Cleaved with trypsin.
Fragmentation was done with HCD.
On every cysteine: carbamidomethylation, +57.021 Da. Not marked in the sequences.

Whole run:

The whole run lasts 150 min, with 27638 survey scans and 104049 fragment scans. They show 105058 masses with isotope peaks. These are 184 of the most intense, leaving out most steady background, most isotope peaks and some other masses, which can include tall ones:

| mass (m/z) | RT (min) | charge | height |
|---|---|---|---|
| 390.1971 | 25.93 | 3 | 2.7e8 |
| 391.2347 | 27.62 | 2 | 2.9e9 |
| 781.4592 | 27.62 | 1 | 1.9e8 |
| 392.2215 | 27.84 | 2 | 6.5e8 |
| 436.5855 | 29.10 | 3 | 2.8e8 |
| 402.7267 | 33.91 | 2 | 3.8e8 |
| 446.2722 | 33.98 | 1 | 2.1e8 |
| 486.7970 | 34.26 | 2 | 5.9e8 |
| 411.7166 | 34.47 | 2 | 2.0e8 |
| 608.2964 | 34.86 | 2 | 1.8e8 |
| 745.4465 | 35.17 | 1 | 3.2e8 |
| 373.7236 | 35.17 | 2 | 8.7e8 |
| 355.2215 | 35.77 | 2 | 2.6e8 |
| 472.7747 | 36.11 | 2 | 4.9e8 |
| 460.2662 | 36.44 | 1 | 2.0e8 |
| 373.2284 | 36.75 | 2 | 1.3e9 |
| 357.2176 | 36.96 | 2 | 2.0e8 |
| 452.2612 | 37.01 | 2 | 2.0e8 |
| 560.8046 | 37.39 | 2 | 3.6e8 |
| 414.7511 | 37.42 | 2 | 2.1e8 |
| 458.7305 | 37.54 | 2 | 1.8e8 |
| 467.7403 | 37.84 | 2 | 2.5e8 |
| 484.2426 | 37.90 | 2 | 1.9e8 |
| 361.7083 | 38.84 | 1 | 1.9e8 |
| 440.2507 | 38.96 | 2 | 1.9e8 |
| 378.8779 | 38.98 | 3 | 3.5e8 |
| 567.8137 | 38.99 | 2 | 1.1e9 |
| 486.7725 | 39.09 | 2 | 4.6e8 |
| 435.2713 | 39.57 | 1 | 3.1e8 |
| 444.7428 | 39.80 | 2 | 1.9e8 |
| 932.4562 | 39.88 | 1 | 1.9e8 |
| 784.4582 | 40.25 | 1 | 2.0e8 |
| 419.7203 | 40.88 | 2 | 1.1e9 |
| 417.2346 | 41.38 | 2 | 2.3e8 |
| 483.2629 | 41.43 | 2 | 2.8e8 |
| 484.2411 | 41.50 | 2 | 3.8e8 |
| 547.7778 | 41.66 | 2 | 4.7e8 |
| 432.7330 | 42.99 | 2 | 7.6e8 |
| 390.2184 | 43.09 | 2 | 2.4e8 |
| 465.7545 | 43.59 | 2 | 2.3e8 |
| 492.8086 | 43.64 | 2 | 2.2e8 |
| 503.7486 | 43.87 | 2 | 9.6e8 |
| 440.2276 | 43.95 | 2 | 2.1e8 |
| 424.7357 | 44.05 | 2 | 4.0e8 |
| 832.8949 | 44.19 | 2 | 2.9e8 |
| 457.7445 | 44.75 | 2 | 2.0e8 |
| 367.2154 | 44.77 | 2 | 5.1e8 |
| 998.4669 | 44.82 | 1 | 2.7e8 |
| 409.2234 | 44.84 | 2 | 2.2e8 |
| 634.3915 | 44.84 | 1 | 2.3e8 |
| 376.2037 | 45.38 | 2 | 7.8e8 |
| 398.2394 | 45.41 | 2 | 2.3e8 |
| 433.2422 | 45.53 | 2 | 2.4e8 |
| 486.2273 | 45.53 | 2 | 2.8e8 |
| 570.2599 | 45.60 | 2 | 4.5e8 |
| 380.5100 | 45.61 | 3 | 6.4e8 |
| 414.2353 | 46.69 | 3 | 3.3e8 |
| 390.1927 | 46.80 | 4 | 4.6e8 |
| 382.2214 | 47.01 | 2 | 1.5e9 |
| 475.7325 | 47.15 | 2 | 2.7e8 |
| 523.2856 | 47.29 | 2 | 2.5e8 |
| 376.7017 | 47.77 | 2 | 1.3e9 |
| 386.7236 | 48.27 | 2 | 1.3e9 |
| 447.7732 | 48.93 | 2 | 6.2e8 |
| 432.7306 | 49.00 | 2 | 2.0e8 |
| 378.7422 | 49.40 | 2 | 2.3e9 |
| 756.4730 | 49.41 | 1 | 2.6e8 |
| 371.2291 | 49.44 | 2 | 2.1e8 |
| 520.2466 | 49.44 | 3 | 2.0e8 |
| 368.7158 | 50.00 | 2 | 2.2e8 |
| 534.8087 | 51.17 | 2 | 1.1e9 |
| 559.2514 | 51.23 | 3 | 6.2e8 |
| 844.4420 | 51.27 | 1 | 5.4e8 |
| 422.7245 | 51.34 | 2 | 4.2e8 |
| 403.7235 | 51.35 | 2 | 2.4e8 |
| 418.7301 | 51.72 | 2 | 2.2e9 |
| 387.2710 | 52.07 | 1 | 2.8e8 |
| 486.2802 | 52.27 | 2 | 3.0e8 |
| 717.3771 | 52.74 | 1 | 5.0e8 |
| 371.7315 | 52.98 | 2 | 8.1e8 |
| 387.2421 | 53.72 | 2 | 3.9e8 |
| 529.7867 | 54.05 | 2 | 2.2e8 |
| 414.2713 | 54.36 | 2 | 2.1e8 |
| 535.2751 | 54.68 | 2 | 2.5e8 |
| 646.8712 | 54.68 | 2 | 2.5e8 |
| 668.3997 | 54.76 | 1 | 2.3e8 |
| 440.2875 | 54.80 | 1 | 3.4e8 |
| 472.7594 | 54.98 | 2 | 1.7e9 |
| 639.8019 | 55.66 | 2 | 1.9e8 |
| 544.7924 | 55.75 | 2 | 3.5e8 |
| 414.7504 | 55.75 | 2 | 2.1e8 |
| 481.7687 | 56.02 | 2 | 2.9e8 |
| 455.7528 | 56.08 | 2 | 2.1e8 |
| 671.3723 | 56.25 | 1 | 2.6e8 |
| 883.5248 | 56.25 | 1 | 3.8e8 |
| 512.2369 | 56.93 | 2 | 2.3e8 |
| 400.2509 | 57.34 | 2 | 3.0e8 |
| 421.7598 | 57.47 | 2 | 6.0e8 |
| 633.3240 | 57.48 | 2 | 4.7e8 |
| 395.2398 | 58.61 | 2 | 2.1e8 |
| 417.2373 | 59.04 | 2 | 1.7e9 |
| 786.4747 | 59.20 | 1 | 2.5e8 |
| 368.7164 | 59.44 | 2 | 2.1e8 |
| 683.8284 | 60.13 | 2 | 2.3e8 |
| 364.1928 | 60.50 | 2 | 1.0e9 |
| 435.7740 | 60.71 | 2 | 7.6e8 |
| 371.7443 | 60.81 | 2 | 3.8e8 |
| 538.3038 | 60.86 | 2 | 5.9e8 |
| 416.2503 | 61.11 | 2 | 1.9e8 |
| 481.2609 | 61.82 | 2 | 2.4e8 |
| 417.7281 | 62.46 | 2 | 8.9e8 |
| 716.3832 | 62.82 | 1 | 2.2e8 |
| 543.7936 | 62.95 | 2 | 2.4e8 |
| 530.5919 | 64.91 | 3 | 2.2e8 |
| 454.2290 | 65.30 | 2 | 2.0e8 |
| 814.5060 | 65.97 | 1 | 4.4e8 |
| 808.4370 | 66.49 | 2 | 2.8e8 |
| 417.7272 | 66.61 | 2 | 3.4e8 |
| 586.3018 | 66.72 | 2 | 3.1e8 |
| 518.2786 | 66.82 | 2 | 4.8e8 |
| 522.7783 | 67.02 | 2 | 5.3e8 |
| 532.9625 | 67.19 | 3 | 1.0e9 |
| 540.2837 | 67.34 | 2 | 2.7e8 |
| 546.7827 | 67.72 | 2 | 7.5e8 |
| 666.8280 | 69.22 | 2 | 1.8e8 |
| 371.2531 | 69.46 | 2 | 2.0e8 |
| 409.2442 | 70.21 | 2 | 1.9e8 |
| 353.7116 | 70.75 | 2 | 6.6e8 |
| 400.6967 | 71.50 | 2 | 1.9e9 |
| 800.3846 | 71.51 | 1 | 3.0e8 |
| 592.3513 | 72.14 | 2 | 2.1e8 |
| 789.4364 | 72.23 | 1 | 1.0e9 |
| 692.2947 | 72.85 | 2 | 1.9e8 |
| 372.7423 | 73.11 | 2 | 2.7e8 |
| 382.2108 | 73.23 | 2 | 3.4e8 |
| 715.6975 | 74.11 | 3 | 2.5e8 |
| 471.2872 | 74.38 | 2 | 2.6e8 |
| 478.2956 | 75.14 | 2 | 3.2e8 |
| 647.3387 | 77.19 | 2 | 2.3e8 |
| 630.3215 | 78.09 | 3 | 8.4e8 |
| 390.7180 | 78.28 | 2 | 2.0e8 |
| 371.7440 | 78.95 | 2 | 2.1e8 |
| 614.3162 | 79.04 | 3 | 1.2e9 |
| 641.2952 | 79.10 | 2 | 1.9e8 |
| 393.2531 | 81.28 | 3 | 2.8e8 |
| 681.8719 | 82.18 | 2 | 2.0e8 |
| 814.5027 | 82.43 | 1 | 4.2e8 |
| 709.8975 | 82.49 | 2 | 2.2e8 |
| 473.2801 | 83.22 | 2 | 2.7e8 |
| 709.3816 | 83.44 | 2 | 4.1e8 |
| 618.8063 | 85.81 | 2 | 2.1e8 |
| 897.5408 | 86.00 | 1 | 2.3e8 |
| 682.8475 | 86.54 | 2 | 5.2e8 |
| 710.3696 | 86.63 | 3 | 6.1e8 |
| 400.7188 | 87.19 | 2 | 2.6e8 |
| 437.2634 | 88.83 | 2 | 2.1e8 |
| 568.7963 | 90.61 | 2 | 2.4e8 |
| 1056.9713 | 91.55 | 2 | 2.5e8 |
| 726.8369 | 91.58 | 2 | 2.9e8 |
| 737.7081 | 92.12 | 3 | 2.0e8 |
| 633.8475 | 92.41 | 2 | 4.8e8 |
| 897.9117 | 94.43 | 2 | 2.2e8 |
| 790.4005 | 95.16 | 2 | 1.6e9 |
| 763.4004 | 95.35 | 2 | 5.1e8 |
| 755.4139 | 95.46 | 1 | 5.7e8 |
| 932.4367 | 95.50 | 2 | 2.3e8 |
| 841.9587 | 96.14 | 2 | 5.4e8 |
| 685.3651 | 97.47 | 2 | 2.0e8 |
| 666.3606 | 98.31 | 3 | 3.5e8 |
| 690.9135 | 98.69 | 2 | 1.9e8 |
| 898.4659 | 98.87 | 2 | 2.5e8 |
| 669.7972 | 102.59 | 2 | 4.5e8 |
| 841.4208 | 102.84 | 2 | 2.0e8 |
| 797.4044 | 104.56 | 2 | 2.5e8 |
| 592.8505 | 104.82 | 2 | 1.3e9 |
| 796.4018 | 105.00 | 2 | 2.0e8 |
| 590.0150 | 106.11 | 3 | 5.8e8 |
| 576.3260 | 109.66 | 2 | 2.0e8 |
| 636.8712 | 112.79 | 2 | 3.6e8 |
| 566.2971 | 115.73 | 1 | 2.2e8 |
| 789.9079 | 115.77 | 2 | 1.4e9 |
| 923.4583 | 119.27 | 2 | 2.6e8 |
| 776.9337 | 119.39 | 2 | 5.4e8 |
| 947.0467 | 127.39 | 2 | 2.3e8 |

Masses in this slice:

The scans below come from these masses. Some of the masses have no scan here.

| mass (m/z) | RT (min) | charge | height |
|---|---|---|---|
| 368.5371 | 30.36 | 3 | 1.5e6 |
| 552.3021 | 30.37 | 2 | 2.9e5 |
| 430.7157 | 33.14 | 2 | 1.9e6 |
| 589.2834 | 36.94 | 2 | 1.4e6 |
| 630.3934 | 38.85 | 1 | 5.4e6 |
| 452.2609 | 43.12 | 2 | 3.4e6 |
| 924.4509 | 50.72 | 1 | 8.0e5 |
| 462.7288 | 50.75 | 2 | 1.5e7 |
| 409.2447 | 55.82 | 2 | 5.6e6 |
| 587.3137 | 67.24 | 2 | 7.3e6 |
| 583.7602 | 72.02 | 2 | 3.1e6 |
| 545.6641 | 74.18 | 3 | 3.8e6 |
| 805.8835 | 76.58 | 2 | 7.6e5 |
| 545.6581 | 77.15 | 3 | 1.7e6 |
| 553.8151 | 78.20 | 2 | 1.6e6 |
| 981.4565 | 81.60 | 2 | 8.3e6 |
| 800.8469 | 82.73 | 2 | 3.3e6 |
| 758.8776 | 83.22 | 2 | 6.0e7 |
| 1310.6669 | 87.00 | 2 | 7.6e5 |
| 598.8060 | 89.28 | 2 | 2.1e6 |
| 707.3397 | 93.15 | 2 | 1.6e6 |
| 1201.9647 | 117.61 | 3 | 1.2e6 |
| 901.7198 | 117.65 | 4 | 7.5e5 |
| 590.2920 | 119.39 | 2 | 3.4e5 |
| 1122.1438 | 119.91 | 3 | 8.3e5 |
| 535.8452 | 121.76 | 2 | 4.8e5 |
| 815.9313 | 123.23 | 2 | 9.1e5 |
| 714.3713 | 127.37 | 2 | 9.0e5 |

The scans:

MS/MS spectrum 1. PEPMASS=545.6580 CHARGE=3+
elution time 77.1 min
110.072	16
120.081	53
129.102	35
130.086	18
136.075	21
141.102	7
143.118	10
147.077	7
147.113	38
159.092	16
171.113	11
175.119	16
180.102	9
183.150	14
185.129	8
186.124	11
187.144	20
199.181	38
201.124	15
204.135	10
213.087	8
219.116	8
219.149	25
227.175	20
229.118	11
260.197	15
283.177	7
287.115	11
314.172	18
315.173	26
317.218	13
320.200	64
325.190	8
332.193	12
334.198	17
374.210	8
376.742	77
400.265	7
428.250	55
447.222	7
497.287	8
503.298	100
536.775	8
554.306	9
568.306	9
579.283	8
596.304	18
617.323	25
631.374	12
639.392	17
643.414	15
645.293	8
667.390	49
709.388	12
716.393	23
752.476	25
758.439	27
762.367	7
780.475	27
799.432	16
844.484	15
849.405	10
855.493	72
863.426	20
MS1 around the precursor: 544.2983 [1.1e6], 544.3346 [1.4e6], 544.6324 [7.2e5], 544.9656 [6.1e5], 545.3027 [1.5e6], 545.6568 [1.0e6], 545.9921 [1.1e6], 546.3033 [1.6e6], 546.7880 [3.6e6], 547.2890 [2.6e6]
Peptide candidates:
* RKPDGILPN[Deamidated]GLNVIK: 0.98
Identified fragments: 129.102 y1-H2O, 130.086 y1-NH3, 147.113 y1, 260.197 y2, 325.190 b6-H2O^2, 334.198 b6^2, 428.250 y8^2, 497.287 b4, 554.306 b5, 596.304 int PN[Deamidated]GLNV, 639.392 a6, 643.414 y6, 667.390 b6, 752.476 a7, 758.439 y7, 780.475 b7, 855.493 y8

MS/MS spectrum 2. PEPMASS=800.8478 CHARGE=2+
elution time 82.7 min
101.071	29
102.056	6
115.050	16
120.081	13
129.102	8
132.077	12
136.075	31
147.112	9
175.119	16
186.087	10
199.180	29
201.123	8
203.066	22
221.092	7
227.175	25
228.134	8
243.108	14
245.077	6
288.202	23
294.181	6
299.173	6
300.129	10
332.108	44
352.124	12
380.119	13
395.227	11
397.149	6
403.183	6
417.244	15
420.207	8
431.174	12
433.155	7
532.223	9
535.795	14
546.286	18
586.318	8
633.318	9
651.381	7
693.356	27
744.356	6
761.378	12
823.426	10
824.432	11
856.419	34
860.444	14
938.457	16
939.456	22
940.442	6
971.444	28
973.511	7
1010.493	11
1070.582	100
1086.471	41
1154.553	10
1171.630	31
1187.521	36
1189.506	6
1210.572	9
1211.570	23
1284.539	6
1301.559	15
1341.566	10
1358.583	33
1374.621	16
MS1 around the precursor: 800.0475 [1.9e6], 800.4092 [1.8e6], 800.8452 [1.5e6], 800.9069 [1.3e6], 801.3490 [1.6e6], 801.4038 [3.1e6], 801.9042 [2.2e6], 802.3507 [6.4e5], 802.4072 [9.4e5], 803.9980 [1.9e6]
Peptide candidates:
* GGQGNTDDYFEELR: 0.99
Identified fragments: 101.071 imm. Q, 102.056 imm. E, 115.050 b2, 120.081 imm. F, 136.075 imm. Y, 175.119 y1, 243.108 b3, 288.202 y2, 300.129 b4, 332.108 int TDD, 397.149 b5-NH3, 417.244 y3, 546.286 y4, 693.356 y5, 856.419 y6, 971.444 y7, 1086.471 y8, 1187.521 y9, 1284.539 y10-NH3, 1301.559 y10, 1341.566 y11-NH3, 1358.583 y11

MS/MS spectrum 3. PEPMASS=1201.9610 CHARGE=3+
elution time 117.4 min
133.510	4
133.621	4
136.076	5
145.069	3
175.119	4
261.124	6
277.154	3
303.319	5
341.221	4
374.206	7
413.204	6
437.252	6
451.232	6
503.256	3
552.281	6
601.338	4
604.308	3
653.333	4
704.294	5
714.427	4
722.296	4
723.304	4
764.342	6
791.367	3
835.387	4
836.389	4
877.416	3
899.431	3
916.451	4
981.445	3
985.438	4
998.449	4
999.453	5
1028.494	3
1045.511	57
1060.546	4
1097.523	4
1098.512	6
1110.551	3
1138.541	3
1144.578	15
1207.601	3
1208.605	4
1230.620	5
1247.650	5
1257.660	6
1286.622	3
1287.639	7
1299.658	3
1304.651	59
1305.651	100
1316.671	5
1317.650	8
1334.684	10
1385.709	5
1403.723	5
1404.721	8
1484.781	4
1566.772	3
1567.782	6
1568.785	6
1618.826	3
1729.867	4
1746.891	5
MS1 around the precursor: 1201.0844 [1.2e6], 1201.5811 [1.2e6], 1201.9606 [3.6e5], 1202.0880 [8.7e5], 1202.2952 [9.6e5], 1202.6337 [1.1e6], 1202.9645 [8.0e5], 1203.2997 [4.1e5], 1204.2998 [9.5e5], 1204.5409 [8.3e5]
Peptide candidates:
* QAVAHIANQSNLSPSVEPYIVQLVPAICTNAGNK: 0.90
Identified fragments: 136.076 imm. Y, 341.221 int IVQ, 374.206 int PYI, 413.204 int PSVE, 503.256 y5, 601.338 int PYIVQ, 604.308 y6, 764.342 y7, 877.416 y8, 916.451 b9-NH3, 1028.494 y10-NH3, 1045.511 y10, 1060.546 b20^2, 1144.578 y11, 1230.620 b12-NH3, 1247.650 b12, 1257.660 y12, 1316.671 b13-H2O, 1317.650 b13-NH3, 1334.684 b13, 1385.709 y13, 1484.781 y14, 1729.867 b17-NH3, 1746.891 b17

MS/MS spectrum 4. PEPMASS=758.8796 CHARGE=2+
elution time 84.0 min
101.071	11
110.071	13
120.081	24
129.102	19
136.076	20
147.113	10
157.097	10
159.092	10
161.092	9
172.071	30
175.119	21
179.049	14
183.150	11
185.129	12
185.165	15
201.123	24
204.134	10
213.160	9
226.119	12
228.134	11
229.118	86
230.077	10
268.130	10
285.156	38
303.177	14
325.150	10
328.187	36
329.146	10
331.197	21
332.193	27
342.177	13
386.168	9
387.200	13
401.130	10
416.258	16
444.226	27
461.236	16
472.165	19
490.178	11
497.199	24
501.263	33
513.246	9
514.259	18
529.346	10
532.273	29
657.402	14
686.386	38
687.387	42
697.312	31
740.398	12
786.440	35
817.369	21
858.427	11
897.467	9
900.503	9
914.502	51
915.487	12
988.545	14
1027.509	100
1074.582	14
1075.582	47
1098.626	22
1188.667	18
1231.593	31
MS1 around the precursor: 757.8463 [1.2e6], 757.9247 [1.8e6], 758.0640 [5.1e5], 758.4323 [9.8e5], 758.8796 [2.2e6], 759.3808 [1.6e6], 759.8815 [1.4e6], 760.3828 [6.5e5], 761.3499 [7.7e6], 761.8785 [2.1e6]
Peptide candidates:
* DSDTALQEQILQR: 0.99
Identified fragments: 101.071 imm. Q, 175.119 y1, 303.177 y2, 401.130 b4-H2O, 416.258 y3, 472.165 b5-H2O, 490.178 b5, 529.346 y4, 657.402 y5, 786.440 y6, 914.502 y7, 1098.626 y9

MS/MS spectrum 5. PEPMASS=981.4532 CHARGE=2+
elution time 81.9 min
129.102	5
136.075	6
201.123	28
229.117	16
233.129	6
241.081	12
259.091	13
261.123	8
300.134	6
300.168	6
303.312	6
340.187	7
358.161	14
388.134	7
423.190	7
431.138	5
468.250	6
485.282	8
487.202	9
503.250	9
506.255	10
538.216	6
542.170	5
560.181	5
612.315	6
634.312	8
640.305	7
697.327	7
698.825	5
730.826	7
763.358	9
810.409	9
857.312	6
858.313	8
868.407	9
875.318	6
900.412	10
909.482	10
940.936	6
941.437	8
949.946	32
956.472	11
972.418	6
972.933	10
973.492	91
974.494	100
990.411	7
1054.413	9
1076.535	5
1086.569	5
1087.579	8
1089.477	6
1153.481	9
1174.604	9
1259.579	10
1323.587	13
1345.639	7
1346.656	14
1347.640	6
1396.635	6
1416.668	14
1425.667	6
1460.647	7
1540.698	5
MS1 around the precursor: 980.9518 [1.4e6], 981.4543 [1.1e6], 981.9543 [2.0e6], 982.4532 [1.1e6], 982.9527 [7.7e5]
Peptide candidates: no reliable match
Several fragments fit a peptide of similar m/z: DIEEEGDSIPLEQSTNGK (2+, m/z 980.96): 229.117 b2, 358.161 b3, 487.202 b4, 506.255 y5, 634.312 y6, 763.358 y7, 973.492 y9

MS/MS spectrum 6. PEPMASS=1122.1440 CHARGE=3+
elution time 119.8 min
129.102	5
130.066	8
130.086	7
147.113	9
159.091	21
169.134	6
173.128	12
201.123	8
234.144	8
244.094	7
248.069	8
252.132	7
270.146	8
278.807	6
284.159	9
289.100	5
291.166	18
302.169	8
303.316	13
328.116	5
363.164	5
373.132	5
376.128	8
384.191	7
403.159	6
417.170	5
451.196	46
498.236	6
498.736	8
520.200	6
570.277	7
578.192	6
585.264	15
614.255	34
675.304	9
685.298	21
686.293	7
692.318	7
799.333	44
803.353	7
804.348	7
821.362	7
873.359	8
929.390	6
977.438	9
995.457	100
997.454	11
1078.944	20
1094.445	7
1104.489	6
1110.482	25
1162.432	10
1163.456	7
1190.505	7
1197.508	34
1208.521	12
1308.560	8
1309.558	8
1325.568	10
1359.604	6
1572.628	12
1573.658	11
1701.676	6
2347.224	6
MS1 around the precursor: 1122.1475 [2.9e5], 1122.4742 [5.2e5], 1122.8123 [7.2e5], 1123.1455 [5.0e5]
Peptide candidates:
* SLTFNEESWNPATWESCQSDPVNAYCGSK: 0.99
Identified fragments: 129.102 y1-H2O, 130.086 y1-NH3, 147.113 y1, 159.091 imm. W, 173.128 a2, 201.123 b2, 234.144 y2, 248.069 int SC, 252.132 int PAT-H2O, 270.146 int PAT, 284.159 b3-H2O, 291.166 y3, 302.169 b3, 363.164 int TFN, 373.132 int NEE, 376.128 int SCQ, 403.159 int ESW, 451.196 y4, 498.236 y9^2, 520.200 int FNEE, 585.264 int PATWE, 614.255 y5, 675.304 b6-NH3, 685.298 y6, 692.318 b6, 799.333 y7, 803.353 b7-H2O, 804.348 b7-NH3, 821.362 b7, 977.438 y9-H2O, 995.457 y9, 1078.944 y19^2, 1110.482 y10, 1190.505 b10-H2O, 1197.508 y11, 1208.521 b10, 1308.560 y12-NH3, 1309.558 y12-NH3 M+1, 1325.568 y12, 1359.604 b12-NH3, 1572.628 y14, 1573.658 y27-H2O^2, 1701.676 y15

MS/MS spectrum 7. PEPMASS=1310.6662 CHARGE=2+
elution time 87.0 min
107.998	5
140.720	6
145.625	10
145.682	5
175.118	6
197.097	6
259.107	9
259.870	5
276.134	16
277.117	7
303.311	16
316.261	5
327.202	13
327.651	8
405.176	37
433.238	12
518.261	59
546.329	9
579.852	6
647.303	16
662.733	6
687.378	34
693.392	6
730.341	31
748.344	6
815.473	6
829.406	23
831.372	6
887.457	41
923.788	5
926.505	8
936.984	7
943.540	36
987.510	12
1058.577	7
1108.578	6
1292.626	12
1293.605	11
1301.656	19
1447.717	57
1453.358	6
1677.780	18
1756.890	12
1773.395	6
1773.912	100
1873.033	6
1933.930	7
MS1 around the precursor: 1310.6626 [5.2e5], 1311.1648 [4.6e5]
Peptide candidates:
* [Acetyl]-SFQIETVPTKPYEDQKPGTSGLR: 0.99
Identified fragments: 175.118 y1, 259.107 b2-H2O, 276.134 int FQ, 277.117 b2, 327.202 int PTK, 405.176 b3, 518.261 b4, 647.303 b5, 687.378 y7, 730.341 b6-H2O, 748.344 b6, 815.473 y8, 829.406 b7-H2O, 887.457 y16^2, 926.505 y9-NH3, 936.984 y17^2, 943.540 y9, 987.510 y18^2, 1108.578 y20^2, 1301.656 parent-H2O^2, 1447.717 y13, 1677.780 b14, 1756.890 y16-NH3, 1773.912 y16, 1933.930 b16

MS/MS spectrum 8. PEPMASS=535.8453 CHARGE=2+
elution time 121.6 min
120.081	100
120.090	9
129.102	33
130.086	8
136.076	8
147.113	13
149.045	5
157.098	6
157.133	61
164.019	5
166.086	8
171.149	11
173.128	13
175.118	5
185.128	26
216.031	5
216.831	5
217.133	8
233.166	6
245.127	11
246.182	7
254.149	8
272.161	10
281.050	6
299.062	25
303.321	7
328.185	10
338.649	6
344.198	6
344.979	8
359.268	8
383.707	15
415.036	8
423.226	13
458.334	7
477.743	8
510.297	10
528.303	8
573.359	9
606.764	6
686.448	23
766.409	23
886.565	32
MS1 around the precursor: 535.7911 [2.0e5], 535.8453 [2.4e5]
Peptide candidates:
* ALSLLDVLVK: 0.99
Identified fragments: 129.102 y1-H2O, 130.086 y1-NH3, 147.113 y1, 157.133 a2, 185.128 b2, 246.182 y2, 254.149 b3-H2O, 272.161 b3, 328.185 int LDV, 359.268 y3, 458.334 y4, 573.359 y5, 686.448 y6, 886.565 y8

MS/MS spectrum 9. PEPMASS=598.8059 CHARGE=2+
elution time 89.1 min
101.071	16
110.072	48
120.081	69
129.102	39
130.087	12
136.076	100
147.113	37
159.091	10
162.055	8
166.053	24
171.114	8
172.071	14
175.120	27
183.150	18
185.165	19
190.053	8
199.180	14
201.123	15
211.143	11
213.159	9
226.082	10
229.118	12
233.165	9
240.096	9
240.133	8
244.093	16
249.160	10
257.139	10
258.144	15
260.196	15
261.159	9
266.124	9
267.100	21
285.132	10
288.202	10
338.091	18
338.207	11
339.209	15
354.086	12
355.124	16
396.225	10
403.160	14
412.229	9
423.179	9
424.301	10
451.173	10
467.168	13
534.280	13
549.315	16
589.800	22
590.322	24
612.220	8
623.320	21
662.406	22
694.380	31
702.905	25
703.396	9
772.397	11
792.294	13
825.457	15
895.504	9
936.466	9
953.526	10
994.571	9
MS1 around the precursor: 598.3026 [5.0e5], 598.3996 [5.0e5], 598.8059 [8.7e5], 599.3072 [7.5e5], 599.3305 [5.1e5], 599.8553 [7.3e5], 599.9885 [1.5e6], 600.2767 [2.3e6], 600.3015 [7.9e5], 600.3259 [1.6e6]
Peptide candidates:
* QDQYLNFIR: 0.99
Identified fragments: 101.071 a1, 120.081 imm. F, 136.076 imm. Y, 175.120 y1, 226.082 b2-H2O, 244.093 b2, 288.202 y2, 355.124 b3-NH3, 549.315 y4, 589.800 parent-H2O^2, 662.406 y5, 825.457 y6, 953.526 y7

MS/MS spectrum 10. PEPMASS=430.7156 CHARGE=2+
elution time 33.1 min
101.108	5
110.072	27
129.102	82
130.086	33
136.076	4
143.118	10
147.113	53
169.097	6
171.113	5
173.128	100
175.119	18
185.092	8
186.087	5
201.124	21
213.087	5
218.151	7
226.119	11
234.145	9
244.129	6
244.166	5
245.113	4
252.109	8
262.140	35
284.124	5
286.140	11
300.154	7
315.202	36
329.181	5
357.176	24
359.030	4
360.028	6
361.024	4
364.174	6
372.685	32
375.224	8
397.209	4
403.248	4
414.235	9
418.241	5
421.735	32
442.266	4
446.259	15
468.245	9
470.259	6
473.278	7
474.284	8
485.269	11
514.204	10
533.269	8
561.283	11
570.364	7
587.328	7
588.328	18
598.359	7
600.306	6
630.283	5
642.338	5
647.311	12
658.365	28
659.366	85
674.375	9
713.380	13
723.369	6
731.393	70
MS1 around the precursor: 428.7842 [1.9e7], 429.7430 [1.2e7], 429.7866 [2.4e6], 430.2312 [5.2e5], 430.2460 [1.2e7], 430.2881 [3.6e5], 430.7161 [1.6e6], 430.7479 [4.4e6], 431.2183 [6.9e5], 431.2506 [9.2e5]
Peptide candidates:
* HNFDISK: 0.90
Identified fragments: 101.108 imm. K, 110.072 imm. H, 129.102 y1-H2O, 130.086 y1-NH3, 147.113 y1, 234.145 y2, 252.109 b2, 514.204 b4, 723.369 y6
Likely also present: KGLDAIDK (2+, m/z 430.25): 262.140 y2, 375.224 y3, 414.235 b4, 446.259 y4, 485.269 b5, 561.283 y5, 598.359 b6, 674.375 y6, 713.380 b7, 731.393 y7

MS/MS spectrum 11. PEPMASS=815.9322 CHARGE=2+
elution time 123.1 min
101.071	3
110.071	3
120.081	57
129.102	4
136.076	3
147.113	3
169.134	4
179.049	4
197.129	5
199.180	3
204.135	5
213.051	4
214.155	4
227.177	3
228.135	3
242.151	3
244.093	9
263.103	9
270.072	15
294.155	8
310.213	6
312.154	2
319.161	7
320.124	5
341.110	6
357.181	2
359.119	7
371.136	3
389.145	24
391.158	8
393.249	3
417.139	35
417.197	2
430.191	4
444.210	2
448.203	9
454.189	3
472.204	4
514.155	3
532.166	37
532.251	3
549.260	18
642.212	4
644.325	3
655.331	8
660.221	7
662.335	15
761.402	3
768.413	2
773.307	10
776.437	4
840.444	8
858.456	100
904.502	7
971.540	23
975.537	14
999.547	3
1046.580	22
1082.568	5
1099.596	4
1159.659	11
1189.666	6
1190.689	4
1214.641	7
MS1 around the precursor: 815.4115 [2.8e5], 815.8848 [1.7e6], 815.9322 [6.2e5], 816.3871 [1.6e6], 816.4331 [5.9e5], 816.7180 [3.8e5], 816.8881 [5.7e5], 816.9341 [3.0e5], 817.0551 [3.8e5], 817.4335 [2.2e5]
Peptide candidates:
* EDNLLAAQFLNNLR: 0.90
Identified fragments: 101.071 imm. Q, 120.081 imm. F, 341.110 b3-H2O, 359.119 b3, 444.210 a4, 454.189 b4-H2O, 472.204 b4, 776.437 y6, 904.502 y7, 975.537 y8, 1046.580 y9, 1159.659 y10

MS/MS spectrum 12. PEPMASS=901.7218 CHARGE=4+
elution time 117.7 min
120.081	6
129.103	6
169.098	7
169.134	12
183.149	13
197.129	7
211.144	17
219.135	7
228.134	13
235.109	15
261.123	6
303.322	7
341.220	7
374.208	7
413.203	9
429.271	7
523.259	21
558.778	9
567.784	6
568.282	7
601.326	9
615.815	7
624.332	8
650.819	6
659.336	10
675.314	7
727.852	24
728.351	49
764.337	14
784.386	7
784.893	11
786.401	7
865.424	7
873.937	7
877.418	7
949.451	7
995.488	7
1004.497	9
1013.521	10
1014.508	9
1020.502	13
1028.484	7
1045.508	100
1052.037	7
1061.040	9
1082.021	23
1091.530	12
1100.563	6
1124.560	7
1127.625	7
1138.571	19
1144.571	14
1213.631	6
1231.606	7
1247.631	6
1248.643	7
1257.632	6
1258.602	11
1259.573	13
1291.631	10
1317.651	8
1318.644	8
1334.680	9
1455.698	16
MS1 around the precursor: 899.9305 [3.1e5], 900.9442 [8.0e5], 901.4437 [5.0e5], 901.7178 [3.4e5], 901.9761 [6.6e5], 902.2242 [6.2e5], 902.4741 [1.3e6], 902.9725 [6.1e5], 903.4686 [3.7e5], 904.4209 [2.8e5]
The same neutral mass as scan 3, in a different charge state and at about the same time. The peaks in common include that scan's b12, b13, y7, y8, y10 and y11.
Peptide candidates:
* QAVAHIANQSNLSPSVEPYIVQLVPAICTNAGNK: 0.60
* anything else: 0.40
Identified fragments: 129.103 y1-H2O, 341.220 int IVQ, 374.208 int PYI, 413.203 int PSVE, 523.259 y10^2, 558.778 b11-H2O^2, 567.784 b11^2, 568.282 b11^2 M+1, 615.815 b12-NH3^2, 624.332 b12^2, 659.336 b13-NH3^2, 764.337 y7, 865.424 b17-NH3^2, 873.937 b17^2, 877.418 y8, 995.488 b19-NH3^2, 1028.484 y10-NH3, 1045.508 y10, 1052.037 b20-NH3^2, 1144.571 y11, 1247.631 b12, 1248.643 b12 M+1, 1317.651 b13-NH3, 1318.644 b13-NH3 M+1, 1334.680 b13

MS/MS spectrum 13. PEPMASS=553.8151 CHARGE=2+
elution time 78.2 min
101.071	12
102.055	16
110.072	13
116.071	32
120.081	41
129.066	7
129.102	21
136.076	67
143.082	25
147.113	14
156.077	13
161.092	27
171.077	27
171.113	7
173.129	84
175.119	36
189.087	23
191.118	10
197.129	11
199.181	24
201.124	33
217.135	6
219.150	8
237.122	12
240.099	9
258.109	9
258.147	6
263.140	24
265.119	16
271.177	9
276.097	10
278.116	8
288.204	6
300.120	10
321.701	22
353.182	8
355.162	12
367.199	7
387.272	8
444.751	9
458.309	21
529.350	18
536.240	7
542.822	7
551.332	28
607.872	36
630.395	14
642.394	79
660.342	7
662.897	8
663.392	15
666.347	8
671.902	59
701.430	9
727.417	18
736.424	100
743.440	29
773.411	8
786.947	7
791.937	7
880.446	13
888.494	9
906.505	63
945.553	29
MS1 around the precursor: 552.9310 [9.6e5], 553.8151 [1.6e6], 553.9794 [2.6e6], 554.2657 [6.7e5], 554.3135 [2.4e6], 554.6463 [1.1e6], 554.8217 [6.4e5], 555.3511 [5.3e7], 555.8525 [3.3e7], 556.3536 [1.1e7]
Peptide candidates:
* SIYTPASLVR: 0.85
* anything else: 0.15
Identified fragments: 136.076 imm. Y, 173.129 a2, 175.119 y1, 201.124 b2, 321.701 y6^2, 387.272 y3, 444.751 y8-H2O^2, 642.394 y6, 743.440 y7, 888.494 y8-H2O, 906.505 y8

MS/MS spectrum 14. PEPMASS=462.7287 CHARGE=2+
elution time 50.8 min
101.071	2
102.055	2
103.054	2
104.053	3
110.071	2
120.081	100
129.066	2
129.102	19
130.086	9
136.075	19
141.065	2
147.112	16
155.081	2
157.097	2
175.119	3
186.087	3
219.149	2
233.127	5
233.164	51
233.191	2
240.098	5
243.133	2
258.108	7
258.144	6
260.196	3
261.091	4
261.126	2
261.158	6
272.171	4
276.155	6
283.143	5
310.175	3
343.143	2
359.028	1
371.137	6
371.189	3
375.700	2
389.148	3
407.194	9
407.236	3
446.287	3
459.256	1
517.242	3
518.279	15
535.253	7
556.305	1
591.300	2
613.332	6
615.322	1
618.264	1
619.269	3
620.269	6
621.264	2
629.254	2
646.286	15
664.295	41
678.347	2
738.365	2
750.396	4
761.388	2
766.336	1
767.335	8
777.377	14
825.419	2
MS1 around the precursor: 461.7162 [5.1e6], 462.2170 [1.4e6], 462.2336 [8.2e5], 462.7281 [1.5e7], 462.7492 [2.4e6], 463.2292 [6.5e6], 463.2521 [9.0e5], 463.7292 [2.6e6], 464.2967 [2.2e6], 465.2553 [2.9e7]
Peptide candidates:
* FIEQMEK: 0.99
Identified fragments: 101.071 imm. Q, 102.055 imm. E, 104.053 imm. M, 120.081 imm. F, 129.102 y1-H2O, 130.086 y1-NH3, 147.112 y1, 233.164 a2, 240.098 int EQ-H2O, 243.133 int IE, 258.108 int EQ, 258.144 y2-H2O, 261.091 int ME, 261.158 b2, 276.155 y2, 371.137 int EQM-H2O, 371.189 int IEQ, 389.148 int EQM, 407.194 y3, 517.242 y4-H2O, 535.253 y4, 646.286 y5-H2O, 664.295 y5, 777.377 y6

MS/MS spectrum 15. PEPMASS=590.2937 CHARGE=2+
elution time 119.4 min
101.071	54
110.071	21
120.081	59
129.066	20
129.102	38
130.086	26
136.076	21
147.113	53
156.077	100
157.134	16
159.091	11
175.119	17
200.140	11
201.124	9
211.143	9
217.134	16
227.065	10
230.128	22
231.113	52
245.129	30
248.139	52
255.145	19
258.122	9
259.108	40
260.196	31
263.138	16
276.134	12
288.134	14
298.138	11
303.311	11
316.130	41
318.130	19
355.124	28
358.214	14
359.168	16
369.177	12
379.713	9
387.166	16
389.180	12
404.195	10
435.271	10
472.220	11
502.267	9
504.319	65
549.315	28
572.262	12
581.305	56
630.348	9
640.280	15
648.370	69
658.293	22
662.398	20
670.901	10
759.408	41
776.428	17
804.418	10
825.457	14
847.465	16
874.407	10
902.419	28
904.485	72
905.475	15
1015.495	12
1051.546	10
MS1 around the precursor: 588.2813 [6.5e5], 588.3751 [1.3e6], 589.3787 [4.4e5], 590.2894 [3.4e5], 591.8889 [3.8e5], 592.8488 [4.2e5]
Relative to scan 9, the neutral mass is about 17.02 Da lighter. Shared peaks include that scan's y1, y4, y5 and y6. Moved by the same mass: that scan's b2 to 227.065.
Peptide candidates:
* [Gln->pyro-Glu]-QDQYLNFIR: 0.90
Identified fragments: 101.071 imm. Q, 120.081 imm. F, 136.076 imm. Y, 175.119 y1, 227.065 b2, 355.124 b3, 435.271 y3, 549.315 y4, 662.398 y5, 825.457 y6

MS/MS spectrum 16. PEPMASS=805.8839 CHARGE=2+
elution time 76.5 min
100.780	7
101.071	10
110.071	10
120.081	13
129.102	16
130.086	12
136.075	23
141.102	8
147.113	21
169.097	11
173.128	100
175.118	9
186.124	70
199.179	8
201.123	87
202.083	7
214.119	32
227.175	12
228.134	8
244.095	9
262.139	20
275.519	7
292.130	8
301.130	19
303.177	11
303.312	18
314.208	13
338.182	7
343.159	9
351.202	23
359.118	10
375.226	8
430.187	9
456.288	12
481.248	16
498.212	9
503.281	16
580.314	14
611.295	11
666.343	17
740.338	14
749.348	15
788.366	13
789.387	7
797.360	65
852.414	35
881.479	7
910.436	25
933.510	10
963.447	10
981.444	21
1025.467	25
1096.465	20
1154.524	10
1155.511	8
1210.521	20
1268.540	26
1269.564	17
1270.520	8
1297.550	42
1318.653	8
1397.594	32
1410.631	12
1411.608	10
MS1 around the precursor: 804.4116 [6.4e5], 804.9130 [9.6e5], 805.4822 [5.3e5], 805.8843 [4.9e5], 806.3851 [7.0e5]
Peptide candidates:
* SILSNDEGEYQIDK: 0.99
Identified fragments: 101.071 imm. Q, 129.102 y1-H2O, 130.086 y1-NH3, 136.075 imm. Y, 147.113 y1, 173.128 a2, 199.179 int IL-CO, 201.123 b2, 202.083 int SN, 227.175 int IL, 262.139 y2, 292.130 int YQ, 314.208 b3, 359.118 int NDE, 375.226 y3, 503.281 y4, 666.343 y5, 797.360 parent-NH3^2, 852.414 y7, 963.447 y8-H2O, 981.444 y8, 1210.521 y10, 1297.550 y11, 1410.631 y12
Likely also present: NVENEDIGELCYR (2+, m/z 805.86): 175.118 y1, 214.119 b2, 338.182 y2, 343.159 b3, 498.212 y3, 611.295 y4, 740.338 y5, 1025.467 y8, 1397.594 y11

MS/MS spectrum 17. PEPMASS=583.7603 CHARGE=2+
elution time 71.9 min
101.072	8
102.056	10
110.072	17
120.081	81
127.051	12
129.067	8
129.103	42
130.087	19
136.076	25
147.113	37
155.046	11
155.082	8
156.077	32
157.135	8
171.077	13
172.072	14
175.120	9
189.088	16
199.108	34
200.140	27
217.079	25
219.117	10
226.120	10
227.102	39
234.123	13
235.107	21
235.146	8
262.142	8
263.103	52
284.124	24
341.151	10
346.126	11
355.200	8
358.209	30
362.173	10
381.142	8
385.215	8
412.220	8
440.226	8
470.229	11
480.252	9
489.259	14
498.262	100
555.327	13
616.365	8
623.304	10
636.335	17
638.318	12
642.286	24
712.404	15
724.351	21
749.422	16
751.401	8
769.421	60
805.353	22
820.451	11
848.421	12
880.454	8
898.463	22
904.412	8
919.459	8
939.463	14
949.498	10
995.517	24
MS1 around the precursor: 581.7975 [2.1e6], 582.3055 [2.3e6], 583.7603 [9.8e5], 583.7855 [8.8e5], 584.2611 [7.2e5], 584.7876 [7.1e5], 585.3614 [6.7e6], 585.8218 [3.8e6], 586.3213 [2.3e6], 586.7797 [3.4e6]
Peptide candidates:
* FDVYSDVNAH: 0.99
Identified fragments: 110.072 imm. H, 120.081 imm. F, 136.076 imm. Y, 156.077 y1, 235.107 a2, 263.103 b2, 341.151 y3, 362.173 b3, 440.226 y4, 642.286 y6, 805.353 y7, 904.412 y8

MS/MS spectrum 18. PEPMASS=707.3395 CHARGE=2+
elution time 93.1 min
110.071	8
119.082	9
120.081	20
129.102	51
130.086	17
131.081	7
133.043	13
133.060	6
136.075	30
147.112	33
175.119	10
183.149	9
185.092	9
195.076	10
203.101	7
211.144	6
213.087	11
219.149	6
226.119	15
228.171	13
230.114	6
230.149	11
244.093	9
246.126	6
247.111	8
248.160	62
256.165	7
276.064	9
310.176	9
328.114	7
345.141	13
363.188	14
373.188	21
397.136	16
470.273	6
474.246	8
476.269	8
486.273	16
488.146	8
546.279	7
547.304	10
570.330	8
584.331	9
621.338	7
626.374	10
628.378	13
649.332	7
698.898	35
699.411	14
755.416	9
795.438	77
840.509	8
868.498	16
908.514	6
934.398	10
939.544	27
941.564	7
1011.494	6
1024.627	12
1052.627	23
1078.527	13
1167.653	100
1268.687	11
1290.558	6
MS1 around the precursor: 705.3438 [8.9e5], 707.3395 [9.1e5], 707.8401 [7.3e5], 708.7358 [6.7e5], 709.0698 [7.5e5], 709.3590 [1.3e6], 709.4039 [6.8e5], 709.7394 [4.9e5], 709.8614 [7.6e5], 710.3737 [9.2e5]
Peptide candidates:
* ETDCIPQFIYK: 0.99
Identified fragments: 120.081 imm. F, 129.102 y1-H2O, 130.086 y1-NH3, 133.043 imm. C(cam), 136.075 imm. Y, 147.112 y1, 203.101 a2, 213.087 b2-H2O, 310.176 y2, 328.114 b3-H2O, 373.188 int PQF, 486.273 int IPQF, 488.146 b4-H2O, 570.330 y4, 649.332 int PQFIY, 795.438 y6, 908.514 y7

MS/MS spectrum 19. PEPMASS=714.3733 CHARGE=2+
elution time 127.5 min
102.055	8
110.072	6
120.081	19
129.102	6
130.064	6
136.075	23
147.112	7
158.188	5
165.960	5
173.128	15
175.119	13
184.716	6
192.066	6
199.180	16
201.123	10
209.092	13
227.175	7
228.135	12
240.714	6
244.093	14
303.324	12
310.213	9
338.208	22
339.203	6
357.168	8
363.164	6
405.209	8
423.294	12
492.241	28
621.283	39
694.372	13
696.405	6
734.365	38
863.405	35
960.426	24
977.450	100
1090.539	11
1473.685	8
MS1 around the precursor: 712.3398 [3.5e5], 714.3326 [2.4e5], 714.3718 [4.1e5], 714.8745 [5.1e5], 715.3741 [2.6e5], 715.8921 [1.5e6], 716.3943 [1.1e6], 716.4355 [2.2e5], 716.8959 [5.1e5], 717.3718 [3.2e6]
Peptide candidates:
* [Gln->pyro-Glu]-QLLINELESTER: 0.99
Identified fragments: 102.055 imm. E, 175.119 y1, 199.180 int LL-CO, 227.175 int LL, 228.135 int IN, 244.093 int NE, 310.213 a3, 338.208 b3, 405.209 y3, 492.241 y4, 621.283 y5, 694.372 b6, 734.365 y6, 863.405 y7, 960.426 y8-NH3, 977.450 y8, 1090.539 y9

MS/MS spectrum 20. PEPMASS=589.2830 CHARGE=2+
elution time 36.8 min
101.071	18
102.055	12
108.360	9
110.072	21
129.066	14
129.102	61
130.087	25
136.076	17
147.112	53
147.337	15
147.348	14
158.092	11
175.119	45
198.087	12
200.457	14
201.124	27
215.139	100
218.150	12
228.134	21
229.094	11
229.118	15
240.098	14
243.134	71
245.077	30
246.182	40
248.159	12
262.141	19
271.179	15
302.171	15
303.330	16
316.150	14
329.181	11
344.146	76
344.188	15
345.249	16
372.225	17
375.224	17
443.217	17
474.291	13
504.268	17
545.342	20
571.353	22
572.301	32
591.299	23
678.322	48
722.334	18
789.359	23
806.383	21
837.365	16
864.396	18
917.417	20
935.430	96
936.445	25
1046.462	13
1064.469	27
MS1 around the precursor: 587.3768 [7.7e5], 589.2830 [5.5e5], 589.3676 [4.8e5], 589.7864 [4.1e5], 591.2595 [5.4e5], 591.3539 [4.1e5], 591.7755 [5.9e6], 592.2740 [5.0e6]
Peptide candidates:
* LEEQSSEIDK: 0.99
Identified fragments: 101.071 imm. Q, 102.055 imm. E, 129.102 y1-H2O, 130.087 y1-NH3, 147.112 y1, 201.124 int ID-CO, 215.139 a2, 229.118 int ID, 243.134 b2, 262.141 y2, 344.188 a3, 375.224 y3, 504.268 y4, 591.299 y5, 678.322 y6, 789.359 y7-NH3, 806.383 y7, 917.417 y8-H2O, 935.430 y8, 1046.462 y9-H2O, 1064.469 y9

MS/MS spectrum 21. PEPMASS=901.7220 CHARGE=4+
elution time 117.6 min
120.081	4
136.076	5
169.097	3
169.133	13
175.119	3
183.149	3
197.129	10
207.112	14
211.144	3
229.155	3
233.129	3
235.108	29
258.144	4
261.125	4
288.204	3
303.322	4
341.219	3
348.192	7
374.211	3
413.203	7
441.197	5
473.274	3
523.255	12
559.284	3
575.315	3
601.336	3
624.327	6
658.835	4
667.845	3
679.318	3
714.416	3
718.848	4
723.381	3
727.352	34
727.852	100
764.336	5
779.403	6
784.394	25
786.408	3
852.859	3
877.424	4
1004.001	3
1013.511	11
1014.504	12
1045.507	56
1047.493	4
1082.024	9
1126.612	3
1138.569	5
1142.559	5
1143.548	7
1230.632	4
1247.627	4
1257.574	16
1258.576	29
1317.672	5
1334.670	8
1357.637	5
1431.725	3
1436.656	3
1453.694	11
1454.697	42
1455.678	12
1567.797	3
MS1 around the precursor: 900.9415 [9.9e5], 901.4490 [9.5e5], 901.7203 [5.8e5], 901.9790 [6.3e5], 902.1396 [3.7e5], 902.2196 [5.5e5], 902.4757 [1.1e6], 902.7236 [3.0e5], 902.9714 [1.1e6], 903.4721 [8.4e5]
Same neutral mass as scan 3, at another charge and at about the same time. Shared peaks include that scan's b12, b13, y7, y8 and y10.
Peptide candidates:
* QAVAHIANQSNLSPSVEPYIVQLVPAICTNAGNK: 0.60
* anything else: 0.40
Identified fragments: 136.076 imm. Y, 341.219 int IVQ, 413.203 int PSVE, 473.274 int PYIV, 523.255 y10^2, 601.336 int PYIVQ, 624.327 b12^2, 658.835 b13-H2O^2, 667.845 b13^2, 714.416 int PYIVQL, 764.336 y7, 877.424 y8, 1004.001 b19^2, 1045.507 y10, 1126.612 y21-H2O^2, 1230.632 b23^2, 1247.627 b12, 1317.672 b13-NH3, 1334.670 b13, 1431.725 b14

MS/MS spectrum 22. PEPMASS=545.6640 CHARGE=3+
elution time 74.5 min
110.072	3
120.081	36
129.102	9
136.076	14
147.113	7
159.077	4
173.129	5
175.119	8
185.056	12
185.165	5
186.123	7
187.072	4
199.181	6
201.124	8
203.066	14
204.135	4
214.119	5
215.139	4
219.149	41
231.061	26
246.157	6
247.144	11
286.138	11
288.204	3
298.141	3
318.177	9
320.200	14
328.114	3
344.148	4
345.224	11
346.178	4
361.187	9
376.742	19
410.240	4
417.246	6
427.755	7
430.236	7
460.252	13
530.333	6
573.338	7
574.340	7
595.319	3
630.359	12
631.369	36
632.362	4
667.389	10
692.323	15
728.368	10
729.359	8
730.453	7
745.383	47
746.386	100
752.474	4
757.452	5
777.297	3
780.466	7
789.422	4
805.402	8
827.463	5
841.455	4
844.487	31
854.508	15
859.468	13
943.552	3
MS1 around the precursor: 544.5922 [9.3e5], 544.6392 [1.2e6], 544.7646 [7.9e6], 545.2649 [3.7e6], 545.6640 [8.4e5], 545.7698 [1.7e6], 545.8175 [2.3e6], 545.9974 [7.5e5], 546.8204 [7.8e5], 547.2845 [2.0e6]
Peptide candidates:
* RKPDGILPNGLNVIK with an M+1 precursor: 0.40
* anything else: 0.60
Identified fragments: 129.102 y1-H2O, 147.113 y1, 427.755 y8^2, 667.389 b6, 752.474 a7, 757.452 y7, 780.466 b7, 854.508 y8

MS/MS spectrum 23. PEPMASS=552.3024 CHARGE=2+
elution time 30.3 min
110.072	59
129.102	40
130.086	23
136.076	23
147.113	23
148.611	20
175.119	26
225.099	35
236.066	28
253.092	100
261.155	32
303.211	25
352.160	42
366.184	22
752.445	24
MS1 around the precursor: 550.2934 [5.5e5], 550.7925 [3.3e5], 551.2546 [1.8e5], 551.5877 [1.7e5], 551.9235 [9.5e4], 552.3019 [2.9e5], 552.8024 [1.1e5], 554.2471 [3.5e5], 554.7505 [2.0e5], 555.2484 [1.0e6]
Peptide candidates:
* DHVLQHLNK: 0.85
* anything else: 0.15
Identified fragments: 110.072 imm. H, 129.102 y1-H2O, 130.086 y1-NH3, 147.113 y1, 225.099 a2, 253.092 b2, 261.155 y2, 352.160 b3, 752.445 y6

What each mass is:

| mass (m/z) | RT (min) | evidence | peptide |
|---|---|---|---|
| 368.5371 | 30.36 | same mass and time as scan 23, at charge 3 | DHVLQHLNK |
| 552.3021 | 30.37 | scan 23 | DHVLQHLNK |
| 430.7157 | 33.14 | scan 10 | HNFDISK |
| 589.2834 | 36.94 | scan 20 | LEEQSSEIDK |
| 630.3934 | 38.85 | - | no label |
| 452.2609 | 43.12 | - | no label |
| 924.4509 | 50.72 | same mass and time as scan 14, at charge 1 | FIEQMEK |
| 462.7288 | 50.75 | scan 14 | FIEQMEK |
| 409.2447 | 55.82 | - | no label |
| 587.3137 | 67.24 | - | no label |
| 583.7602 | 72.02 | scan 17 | FDVYSDVNAH |
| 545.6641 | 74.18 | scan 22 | RKPDGILPNGLNVIK with an M+1 precursor (only a guess) |
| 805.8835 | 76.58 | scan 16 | SILSNDEGEYQIDK |
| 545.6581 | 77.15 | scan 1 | RKPDGILPN[Deamidated]GLNVIK |
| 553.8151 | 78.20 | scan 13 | SIYTPASLVR |
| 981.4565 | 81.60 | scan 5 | no label |
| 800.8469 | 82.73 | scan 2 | GGQGNTDDYFEELR |
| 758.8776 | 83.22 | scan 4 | DSDTALQEQILQR |
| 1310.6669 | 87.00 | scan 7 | [Acetyl]-SFQIETVPTKPYEDQKPGTSGLR |
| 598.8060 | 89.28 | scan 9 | QDQYLNFIR |
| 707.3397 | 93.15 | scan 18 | ETDCIPQFIYK |
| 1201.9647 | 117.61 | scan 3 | QAVAHIANQSNLSPSVEPYIVQLVPAICTNAGNK |
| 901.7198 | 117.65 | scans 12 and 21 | QAVAHIANQSNLSPSVEPYIVQLVPAICTNAGNK (uncertain) |
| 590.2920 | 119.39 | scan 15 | [Gln->pyro-Glu]-QDQYLNFIR |
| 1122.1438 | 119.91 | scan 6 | SLTFNEESWNPATWESCQSDPVNAYCGSK |
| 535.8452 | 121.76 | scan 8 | ALSLLDVLVK |
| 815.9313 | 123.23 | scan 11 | EDNLLAAQFLNNLR |
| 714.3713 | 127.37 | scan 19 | [Gln->pyro-Glu]-QLLINELESTER |